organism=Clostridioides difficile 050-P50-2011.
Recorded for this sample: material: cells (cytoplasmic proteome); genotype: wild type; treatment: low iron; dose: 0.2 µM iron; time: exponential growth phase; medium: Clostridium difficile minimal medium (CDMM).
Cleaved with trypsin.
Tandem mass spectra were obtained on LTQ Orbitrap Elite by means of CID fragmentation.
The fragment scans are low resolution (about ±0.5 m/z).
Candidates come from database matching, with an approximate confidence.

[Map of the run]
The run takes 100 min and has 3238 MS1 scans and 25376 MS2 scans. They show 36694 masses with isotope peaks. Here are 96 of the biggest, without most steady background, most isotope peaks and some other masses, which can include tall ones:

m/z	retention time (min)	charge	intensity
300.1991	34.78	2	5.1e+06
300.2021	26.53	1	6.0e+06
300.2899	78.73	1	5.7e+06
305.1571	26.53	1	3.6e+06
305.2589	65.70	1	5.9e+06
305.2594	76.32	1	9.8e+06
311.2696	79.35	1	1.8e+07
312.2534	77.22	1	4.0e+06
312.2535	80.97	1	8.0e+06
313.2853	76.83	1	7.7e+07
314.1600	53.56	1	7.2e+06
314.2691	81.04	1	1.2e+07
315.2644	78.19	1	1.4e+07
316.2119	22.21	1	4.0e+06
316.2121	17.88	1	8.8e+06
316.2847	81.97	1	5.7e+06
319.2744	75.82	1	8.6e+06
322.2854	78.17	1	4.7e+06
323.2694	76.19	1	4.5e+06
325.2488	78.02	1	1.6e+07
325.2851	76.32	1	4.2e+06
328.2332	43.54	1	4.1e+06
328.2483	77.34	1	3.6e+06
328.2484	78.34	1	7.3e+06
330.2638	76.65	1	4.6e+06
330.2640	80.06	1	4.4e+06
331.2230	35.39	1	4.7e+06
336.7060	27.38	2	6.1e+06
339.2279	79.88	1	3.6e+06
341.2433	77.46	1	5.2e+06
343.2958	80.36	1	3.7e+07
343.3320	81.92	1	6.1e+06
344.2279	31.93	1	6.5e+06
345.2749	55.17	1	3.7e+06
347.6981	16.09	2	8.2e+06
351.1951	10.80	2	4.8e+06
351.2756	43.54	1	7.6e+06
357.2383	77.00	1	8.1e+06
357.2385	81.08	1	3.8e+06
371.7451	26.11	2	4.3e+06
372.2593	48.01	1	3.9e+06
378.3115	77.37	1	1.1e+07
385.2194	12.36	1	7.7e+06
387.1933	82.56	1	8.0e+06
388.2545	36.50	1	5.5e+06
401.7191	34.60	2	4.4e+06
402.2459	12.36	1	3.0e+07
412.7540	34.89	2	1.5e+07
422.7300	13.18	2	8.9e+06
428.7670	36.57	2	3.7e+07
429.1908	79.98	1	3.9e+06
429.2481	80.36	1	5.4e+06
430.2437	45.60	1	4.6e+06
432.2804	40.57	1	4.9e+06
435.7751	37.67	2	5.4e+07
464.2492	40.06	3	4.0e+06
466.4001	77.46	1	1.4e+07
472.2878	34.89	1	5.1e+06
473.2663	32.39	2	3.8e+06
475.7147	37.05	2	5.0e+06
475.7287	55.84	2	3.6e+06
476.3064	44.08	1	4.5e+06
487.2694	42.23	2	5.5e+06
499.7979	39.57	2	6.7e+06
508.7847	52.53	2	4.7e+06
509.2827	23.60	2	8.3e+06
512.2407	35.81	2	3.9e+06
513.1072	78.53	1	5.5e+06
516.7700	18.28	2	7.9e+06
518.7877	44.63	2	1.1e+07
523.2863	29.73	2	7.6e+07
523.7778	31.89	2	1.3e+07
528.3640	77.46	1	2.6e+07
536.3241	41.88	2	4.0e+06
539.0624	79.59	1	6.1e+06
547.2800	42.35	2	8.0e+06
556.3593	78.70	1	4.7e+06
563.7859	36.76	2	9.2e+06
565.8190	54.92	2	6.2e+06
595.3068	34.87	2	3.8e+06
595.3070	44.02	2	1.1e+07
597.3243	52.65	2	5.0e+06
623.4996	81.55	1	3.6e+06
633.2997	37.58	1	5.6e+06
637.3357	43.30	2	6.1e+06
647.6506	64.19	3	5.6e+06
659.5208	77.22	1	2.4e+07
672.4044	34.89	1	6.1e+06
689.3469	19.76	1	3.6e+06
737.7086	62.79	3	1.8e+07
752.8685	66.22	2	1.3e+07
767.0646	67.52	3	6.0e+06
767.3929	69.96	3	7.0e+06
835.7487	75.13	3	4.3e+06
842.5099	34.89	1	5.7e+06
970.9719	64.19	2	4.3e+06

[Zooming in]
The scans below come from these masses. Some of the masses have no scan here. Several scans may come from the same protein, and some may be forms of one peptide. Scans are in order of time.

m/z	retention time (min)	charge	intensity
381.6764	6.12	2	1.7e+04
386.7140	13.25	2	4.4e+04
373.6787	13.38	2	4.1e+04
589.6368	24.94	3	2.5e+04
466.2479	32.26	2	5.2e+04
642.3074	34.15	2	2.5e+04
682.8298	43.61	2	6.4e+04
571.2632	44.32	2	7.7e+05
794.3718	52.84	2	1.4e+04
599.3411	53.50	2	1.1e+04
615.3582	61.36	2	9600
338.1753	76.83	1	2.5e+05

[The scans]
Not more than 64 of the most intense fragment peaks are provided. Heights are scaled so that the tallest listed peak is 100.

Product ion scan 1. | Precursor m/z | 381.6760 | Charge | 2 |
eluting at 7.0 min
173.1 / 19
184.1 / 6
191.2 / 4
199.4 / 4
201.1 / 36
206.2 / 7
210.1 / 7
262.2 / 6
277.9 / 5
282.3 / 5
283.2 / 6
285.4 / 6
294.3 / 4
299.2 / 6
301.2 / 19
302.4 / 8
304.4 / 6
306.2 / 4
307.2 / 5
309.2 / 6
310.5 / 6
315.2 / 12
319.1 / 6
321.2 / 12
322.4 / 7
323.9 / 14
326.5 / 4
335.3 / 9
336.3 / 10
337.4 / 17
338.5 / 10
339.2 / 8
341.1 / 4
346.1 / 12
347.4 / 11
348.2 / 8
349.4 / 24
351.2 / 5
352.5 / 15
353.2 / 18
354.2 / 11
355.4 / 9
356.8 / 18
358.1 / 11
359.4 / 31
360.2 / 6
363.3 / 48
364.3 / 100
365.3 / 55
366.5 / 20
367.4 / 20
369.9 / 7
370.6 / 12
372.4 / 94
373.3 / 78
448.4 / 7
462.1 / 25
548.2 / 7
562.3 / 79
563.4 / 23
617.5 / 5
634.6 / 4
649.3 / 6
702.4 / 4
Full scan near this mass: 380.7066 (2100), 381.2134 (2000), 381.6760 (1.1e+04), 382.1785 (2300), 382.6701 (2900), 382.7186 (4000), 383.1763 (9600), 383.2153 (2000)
Putative peptide: AENM[+15.9949]PGK
Est. probability: 90%
From: Small ribosomal subunit protein uS4 (rpsD, Q18CI6)
Matched peaks: {"301.2": "y3", "562.3": "y5", "346.1": "y6^2", "201.1": "b2", "315.2": "b3", "462.1": "b4", "283.2": "y3-H2O", "173.1": "a2", "372.4": "precursor-H2O^2", "563.4": "y5 iso1"}

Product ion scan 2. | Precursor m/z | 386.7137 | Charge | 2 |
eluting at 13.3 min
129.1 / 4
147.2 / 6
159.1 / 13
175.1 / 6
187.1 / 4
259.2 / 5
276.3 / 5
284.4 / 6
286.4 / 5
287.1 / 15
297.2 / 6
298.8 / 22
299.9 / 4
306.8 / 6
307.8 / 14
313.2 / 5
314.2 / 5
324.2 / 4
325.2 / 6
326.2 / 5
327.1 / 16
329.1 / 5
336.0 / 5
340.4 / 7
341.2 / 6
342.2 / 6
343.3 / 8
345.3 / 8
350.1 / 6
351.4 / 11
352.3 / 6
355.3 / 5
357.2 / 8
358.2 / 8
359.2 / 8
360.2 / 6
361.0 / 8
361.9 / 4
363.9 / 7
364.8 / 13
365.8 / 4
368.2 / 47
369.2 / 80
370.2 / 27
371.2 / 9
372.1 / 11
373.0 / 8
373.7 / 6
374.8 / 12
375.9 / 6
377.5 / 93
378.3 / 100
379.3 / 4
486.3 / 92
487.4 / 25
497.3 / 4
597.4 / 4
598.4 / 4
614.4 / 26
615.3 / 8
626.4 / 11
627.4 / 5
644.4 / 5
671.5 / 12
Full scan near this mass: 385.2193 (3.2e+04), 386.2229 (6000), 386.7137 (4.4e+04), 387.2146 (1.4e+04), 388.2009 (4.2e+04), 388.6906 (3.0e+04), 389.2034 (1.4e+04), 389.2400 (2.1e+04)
Putative peptide: TGQPLEK
Est. probability: 90%
From: ATP-dependent Clp protease proteolytic subunit (clpP1, Q180F0)
Matched peaks: {"147.2": "y1", "276.3": "y2", "486.3": "y4", "614.4": "y5", "307.8": "y5^2", "671.5": "y6", "159.1": "b2", "287.1": "b3", "497.3": "b5", "626.4": "b6", "129.1": "y1-H2O", "597.4": "y5-NH3", "598.4": "a6", "377.5": "precursor-H2O^2", "487.4": "y4 iso1", "615.3": "y5 iso1", "627.4": "b6 iso1"}

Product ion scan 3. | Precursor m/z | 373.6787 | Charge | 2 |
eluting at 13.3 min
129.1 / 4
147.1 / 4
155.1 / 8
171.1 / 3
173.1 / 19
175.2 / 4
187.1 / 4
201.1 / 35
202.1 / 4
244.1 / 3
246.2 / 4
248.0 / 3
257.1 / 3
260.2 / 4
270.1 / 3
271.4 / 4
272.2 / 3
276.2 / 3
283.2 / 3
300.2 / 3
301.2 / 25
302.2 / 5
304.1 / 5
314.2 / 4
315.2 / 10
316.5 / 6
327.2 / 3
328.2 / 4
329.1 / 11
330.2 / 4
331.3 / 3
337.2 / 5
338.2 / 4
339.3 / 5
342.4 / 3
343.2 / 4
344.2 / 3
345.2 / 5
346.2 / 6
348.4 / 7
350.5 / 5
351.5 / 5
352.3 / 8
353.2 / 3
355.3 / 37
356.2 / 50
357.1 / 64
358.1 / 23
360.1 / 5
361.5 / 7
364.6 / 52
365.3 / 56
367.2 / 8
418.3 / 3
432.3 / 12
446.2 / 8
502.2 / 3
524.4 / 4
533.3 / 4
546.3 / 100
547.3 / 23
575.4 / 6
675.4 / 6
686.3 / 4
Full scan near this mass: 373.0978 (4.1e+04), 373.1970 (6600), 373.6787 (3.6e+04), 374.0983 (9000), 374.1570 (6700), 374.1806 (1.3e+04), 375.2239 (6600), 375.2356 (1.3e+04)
Against scan 1, this peptide measures about 15.99 Da lighter. The peaks in common include that scan's b2, b3 and y3. Shifted by that mass: that scan's b4 to 446.2, y5 to 546.3.
Putative peptide: AENMPGK
Est. probability: 95%
From: Small ribosomal subunit protein uS4 (rpsD, Q18CI6)
Matched peaks: {"147.1": "y1", "301.2": "y3", "432.3": "y4", "546.3": "y5", "675.4": "y6", "201.1": "b2", "315.2": "b3", "446.2": "b4", "129.1": "y1-H2O", "283.2": "y3-H2O", "173.1": "a2", "364.6": "precursor-H2O^2", "547.3": "y5 iso1"}

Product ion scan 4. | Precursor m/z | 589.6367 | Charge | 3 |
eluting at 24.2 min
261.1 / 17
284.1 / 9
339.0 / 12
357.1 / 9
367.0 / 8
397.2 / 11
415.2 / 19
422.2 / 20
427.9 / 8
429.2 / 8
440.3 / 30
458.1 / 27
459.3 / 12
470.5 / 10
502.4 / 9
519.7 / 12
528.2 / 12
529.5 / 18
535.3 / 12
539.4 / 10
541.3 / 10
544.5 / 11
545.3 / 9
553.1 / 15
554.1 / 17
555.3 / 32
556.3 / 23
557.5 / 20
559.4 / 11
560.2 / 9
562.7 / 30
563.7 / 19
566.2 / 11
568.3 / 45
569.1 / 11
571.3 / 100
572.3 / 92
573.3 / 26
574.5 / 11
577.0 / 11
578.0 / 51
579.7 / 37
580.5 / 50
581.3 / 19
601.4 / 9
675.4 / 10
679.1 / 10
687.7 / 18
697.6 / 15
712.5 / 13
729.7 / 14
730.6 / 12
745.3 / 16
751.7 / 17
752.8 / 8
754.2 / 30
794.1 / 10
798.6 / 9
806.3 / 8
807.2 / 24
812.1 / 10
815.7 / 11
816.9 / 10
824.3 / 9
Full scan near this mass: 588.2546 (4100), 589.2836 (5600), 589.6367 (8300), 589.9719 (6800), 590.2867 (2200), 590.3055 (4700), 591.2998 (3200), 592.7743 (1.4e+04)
Putative peptide: HQKPSAM[+15.9949]NQQGGIINK
Est. probability: 99%
From: Large ribosomal subunit protein uL24 (rplX, Q18CG6)
Matched peaks: {"261.1": "y2", "601.4": "y6", "429.2": "y8^2", "687.7": "y13^2", "751.7": "y14^2", "815.7": "y15^2", "519.7": "b9^2", "697.6": "b13^2", "754.2": "b14^2"}

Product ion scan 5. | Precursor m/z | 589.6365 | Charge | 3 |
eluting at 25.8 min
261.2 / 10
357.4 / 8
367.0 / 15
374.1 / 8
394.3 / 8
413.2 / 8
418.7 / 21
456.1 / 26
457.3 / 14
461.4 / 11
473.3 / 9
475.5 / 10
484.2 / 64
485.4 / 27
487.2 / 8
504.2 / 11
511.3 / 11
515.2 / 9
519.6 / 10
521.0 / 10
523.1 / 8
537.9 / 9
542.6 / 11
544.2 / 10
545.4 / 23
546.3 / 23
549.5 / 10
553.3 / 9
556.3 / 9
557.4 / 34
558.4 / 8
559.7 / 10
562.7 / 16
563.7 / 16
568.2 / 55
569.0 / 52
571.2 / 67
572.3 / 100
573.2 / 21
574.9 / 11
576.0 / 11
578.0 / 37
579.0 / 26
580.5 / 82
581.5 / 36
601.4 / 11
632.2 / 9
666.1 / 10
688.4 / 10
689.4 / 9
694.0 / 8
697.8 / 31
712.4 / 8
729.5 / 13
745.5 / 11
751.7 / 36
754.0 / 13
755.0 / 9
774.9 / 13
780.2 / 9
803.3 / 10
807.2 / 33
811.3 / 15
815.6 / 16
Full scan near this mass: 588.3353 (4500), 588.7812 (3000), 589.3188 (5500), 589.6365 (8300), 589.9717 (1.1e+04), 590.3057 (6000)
Same precursor as scan 4, but 2 min later. Recurring here: that scan's b13^2, b14^2, y2, y6, y14^2 and y15^2.
Putative peptide: HQKPSAM[+15.9949]NQQGGIINK
Est. probability: 99%
From: Large ribosomal subunit protein uL24 (rplX, Q18CG6)
Matched peaks: {"261.2": "y2", "374.1": "y3", "487.2": "y4", "601.4": "y6", "729.5": "y7", "559.7": "y10^2", "751.7": "y14^2", "815.6": "y15^2", "394.3": "b3", "697.8": "b13^2", "754.0": "b14^2", "712.4": "y7-NH3", "473.3": "b4-H2O", "544.2": "y5 or y15^3"}

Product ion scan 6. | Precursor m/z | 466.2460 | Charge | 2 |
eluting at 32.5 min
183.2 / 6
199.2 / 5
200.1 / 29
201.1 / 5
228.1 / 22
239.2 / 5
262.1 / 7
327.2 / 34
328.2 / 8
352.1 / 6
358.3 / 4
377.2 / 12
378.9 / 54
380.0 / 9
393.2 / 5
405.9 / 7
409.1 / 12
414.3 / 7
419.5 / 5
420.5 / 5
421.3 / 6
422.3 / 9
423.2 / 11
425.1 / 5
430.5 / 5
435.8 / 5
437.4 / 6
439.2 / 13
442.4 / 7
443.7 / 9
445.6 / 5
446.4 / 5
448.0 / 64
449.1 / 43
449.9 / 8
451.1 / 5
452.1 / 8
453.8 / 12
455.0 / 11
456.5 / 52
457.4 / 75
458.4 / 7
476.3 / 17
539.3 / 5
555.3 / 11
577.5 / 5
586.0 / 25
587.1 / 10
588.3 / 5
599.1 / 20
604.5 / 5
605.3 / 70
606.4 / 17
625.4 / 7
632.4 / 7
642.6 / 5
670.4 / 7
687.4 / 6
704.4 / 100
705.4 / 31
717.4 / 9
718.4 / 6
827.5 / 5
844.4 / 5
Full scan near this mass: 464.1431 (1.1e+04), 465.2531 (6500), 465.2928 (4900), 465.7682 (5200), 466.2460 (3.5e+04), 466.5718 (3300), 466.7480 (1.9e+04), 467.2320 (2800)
Putative peptide: NLVEVN[+0.9840]SR
Est. probability: 98%
From: Small ribosomal subunit protein uS4 (rpsD, Q18CI6)
Matched peaks: {"262.1": "y2", "377.2": "y3", "476.3": "y4", "605.3": "y5", "704.4": "y6", "228.1": "b2", "327.2": "b3", "555.3": "b5", "670.4": "b6", "687.4": "y6-NH3", "439.2": "b4-NH3", "200.1": "a2", "457.4": "precursor-H2O^2", "606.4": "y5 iso1", "705.4": "y6 iso1"}

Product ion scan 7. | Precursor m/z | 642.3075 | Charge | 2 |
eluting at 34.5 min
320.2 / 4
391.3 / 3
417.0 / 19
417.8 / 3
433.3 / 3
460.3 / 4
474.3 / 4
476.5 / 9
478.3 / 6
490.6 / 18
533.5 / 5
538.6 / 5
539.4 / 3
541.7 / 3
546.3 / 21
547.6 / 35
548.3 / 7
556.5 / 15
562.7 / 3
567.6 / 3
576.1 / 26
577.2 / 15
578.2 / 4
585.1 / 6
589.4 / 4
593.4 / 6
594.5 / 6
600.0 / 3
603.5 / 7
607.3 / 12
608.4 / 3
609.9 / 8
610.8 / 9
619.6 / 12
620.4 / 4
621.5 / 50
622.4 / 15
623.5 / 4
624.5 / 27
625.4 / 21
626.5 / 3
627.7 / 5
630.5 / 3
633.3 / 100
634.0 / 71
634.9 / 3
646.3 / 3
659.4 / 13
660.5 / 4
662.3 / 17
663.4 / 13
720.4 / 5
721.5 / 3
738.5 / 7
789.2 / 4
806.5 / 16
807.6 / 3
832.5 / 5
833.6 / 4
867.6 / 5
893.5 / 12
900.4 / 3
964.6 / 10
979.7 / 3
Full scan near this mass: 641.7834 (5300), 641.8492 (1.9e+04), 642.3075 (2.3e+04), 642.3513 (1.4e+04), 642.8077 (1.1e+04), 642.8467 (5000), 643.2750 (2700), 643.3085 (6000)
Putative peptide: ATM[+15.9949]ASFIENQR
Est. probability: 99%
From: Cytochrome C assembly protein (resA, A0AAX3H3J2)
Matched peaks: {"546.3": "y4", "659.4": "y5", "806.5": "y6", "893.5": "y7", "964.6": "y8", "556.5": "y9^2", "320.2": "b3", "391.3": "b4", "478.3": "b5", "738.5": "b7", "867.6": "b8", "460.3": "b5-H2O", "607.3": "b6-H2O", "720.4": "b7-H2O", "633.3": "precursor-H2O^2", "608.4": "b6-H2O iso1", "660.5": "y5 iso1", "721.5": "b7-H2O iso1", "807.6": "y6 iso1"}

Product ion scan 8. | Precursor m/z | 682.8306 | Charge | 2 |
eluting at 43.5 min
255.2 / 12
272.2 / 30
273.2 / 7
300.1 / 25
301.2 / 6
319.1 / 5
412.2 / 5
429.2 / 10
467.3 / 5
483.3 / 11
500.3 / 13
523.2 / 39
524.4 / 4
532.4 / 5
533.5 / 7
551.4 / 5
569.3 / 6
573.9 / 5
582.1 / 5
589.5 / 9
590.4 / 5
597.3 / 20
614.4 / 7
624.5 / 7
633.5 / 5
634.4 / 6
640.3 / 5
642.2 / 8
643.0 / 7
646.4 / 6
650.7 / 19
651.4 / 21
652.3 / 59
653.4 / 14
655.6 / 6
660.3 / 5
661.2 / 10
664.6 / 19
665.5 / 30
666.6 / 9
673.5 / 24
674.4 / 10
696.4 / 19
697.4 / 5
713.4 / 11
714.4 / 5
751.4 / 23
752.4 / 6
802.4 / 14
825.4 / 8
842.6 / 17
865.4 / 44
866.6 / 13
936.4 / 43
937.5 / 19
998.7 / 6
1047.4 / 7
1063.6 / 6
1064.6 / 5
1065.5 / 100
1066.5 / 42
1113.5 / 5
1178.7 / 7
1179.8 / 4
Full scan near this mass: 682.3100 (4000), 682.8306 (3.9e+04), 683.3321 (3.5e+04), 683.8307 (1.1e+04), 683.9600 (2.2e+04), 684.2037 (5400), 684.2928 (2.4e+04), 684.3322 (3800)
Putative peptide: WLEANVEGM[+15.9949]TAK
Est. probability: 99%
From: Small ribosomal subunit protein uS4 (rpsD, Q18CI6)
Matched peaks: {"319.1": "y3", "523.2": "y5", "652.3": "y6", "751.4": "y7", "865.4": "y8", "936.4": "y9", "1065.5": "y10", "1178.7": "y11", "300.1": "b2", "429.2": "b3", "500.3": "b4", "614.4": "b5", "713.4": "b6", "634.4": "y6-H2O", "412.2": "b3-NH3", "483.3": "b4-NH3", "597.3": "b5-NH3", "696.4": "b6-NH3", "825.4": "b7-NH3", "272.2": "a2", "524.4": "y5 iso1", "653.4": "y6 iso1", "697.4": "b6-NH3 iso1", "714.4": "b6 iso1", "752.4": "y7 iso1", "866.6": "y8 iso1", "937.5": "y9 iso1", "1066.5": "y10 iso1", "1179.8": "y11 iso1"}

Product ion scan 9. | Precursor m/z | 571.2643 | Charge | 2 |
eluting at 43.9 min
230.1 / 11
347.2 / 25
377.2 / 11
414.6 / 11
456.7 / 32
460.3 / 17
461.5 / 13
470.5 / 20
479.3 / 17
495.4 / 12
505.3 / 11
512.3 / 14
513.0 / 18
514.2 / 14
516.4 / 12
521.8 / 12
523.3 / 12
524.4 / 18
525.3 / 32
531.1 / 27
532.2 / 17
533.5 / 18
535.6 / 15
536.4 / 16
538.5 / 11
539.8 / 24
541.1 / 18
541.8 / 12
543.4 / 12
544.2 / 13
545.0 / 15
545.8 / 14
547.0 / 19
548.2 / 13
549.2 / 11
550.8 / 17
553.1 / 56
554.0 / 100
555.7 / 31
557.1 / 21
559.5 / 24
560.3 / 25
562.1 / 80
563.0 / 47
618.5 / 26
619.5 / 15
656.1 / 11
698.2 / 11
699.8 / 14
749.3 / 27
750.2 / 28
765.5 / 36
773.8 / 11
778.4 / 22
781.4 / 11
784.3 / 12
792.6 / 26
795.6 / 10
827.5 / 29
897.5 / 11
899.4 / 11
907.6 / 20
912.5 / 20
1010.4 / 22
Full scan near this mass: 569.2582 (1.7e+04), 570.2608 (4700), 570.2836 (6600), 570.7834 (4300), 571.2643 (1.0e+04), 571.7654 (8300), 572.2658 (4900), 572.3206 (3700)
Putative peptide: DNFM[+15.9949]SALEAK
Est. probability: 99%
From: ATP-dependent Clp protease proteolytic subunit (clpP1, Q180F0)
Matched peaks: {"347.2": "y3", "460.3": "y4", "618.5": "y6", "765.5": "y7", "912.5": "y8", "456.7": "y8^2", "230.1": "b2", "377.2": "b3", "562.1": "precursor-H2O^2"}

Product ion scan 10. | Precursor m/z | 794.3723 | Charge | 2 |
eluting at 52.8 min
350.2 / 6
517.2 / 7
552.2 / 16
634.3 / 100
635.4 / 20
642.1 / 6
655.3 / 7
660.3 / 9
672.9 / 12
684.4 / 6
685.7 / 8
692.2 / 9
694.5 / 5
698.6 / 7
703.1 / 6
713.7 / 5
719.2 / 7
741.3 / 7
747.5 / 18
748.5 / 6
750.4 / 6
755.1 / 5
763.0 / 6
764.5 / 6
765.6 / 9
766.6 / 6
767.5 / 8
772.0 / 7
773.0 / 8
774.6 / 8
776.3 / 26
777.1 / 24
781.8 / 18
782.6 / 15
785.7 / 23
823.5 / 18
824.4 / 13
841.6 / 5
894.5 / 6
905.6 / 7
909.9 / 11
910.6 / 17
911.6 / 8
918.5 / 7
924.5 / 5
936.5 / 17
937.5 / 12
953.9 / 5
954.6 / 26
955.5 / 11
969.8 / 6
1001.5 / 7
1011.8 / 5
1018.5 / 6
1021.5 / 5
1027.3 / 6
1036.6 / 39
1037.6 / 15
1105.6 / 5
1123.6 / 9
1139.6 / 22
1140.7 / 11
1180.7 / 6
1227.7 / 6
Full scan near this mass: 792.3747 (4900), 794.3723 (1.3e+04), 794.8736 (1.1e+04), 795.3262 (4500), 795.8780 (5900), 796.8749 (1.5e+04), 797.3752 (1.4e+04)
Putative peptide: EGYVTQYIPGAM[+15.9949]DK
Est. probability: 90%
From: Cytochrome C assembly protein (resA, A0AAX3H3J2)
Matched peaks: {"634.3": "y6", "747.5": "y7", "910.6": "y8", "1139.6": "y10", "350.2": "b3", "841.6": "b7", "954.6": "b8", "1021.5": "y9-NH3", "660.3": "b6-H2O", "823.5": "b7-H2O", "936.5": "b8-H2O", "785.7": "precursor-H2O^2", "635.4": "y6 iso1", "748.5": "y7 iso1", "911.6": "y8 iso1", "955.5": "b8 iso1", "1140.7": "y10 iso1"}

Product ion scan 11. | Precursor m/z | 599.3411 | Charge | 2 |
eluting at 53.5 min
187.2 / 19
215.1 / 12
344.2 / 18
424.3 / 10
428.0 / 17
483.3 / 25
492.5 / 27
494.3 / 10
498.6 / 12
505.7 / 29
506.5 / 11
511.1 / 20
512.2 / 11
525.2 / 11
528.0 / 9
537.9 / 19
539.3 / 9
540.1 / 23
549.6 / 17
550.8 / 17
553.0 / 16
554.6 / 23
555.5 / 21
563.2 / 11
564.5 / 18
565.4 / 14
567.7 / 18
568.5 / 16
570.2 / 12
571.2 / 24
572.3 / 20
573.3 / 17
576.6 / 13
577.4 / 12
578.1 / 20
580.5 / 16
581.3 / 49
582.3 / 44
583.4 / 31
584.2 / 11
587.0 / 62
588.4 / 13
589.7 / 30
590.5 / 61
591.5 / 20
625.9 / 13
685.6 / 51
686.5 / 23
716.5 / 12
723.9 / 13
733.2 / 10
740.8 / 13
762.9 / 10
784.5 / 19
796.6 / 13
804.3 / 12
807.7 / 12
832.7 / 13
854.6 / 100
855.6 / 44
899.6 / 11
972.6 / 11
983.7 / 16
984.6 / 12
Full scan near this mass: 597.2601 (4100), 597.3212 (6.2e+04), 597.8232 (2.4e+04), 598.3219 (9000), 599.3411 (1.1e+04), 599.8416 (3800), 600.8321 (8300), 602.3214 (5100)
Putative peptide: DVEPGEIIVVK
Est. probability: 80%
From: Amidophosphoribosyltransferase (purF, A0AAX3H3F6), if the peptide is right
Matched peaks: {"854.6": "y8", "428.0": "y8^2", "983.7": "y9", "492.5": "y9^2", "215.1": "b2", "344.2": "b3", "187.2": "a2", "590.5": "precursor-H2O^2", "855.6": "y8 iso1", "984.6": "y9 iso1"}

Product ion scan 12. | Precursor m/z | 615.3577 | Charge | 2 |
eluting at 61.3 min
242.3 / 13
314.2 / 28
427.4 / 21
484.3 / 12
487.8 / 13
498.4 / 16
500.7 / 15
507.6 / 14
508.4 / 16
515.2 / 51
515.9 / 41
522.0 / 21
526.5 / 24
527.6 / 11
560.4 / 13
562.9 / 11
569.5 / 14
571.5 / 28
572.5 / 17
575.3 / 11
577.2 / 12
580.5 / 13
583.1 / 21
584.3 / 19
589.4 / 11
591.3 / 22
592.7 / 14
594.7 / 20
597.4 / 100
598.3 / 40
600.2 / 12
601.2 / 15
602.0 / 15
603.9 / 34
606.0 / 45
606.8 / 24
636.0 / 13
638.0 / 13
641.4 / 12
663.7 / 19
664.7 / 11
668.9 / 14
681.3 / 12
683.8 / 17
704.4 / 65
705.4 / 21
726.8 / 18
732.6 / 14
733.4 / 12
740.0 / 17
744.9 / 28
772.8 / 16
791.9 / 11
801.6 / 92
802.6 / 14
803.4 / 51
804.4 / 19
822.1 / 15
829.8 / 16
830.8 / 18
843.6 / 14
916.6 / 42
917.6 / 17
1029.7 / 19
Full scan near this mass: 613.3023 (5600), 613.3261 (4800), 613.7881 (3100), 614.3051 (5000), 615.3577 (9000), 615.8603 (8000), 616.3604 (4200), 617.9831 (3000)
Putative peptide: SIILVDDSIVR
Est. probability: 99%
From: Amidophosphoribosyltransferase (purF, A0AAX3H3F6)
Matched peaks: {"589.4": "y5", "704.4": "y6", "803.4": "y7", "916.6": "y8", "1029.7": "y9", "515.2": "y9^2", "314.2": "b3", "427.4": "b4", "526.5": "b5", "641.4": "b6", "843.6": "b8", "508.4": "b5-H2O", "606.0": "precursor-H2O^2", "527.6": "b5 iso1", "705.4": "y6 iso1", "804.4": "y7 iso1", "917.6": "y8 iso1"}

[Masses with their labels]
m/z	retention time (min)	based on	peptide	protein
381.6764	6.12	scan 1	AENM[+15.9949]PGK	rpsD
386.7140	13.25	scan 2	TGQPLEK	clpP1
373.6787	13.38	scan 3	AENMPGK	rpsD
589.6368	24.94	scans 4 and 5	HQKPSAM[+15.9949]NQQGGIINK	rplX
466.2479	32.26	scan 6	NLVEVN[+0.9840]SR	rpsD
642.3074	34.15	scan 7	ATM[+15.9949]ASFIENQR	resA
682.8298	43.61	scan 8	WLEANVEGM[+15.9949]TAK	rpsD
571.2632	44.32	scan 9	DNFM[+15.9949]SALEAK	clpP1
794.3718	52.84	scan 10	EGYVTQYIPGAM[+15.9949]DK	resA
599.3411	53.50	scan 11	DVEPGEIIVVK (uncertain)	purF, if the peptide is right
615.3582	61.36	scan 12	SIILVDDSIVR	purF
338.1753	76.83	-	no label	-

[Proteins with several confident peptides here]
- Scans 1, 3, 6 and 8: 3 peptides of Small ribosomal subunit protein uS4 (rpsD, Q18CI6). These scans cover residues 81-87, 159-166 and 171-182 of its 207 residues.
- Scans 2 and 9: 2 peptides of ATP-dependent Clp protease proteolytic subunit (clpP1, Q180F0). These scans cover residues 158-164 and 172-181 of its 194 residues.
- Scans 7 and 10: 2 peptides of Cytochrome C assembly protein (resA, A0AAX3H3J2). These scans cover residues 399-423 of its 425 residues.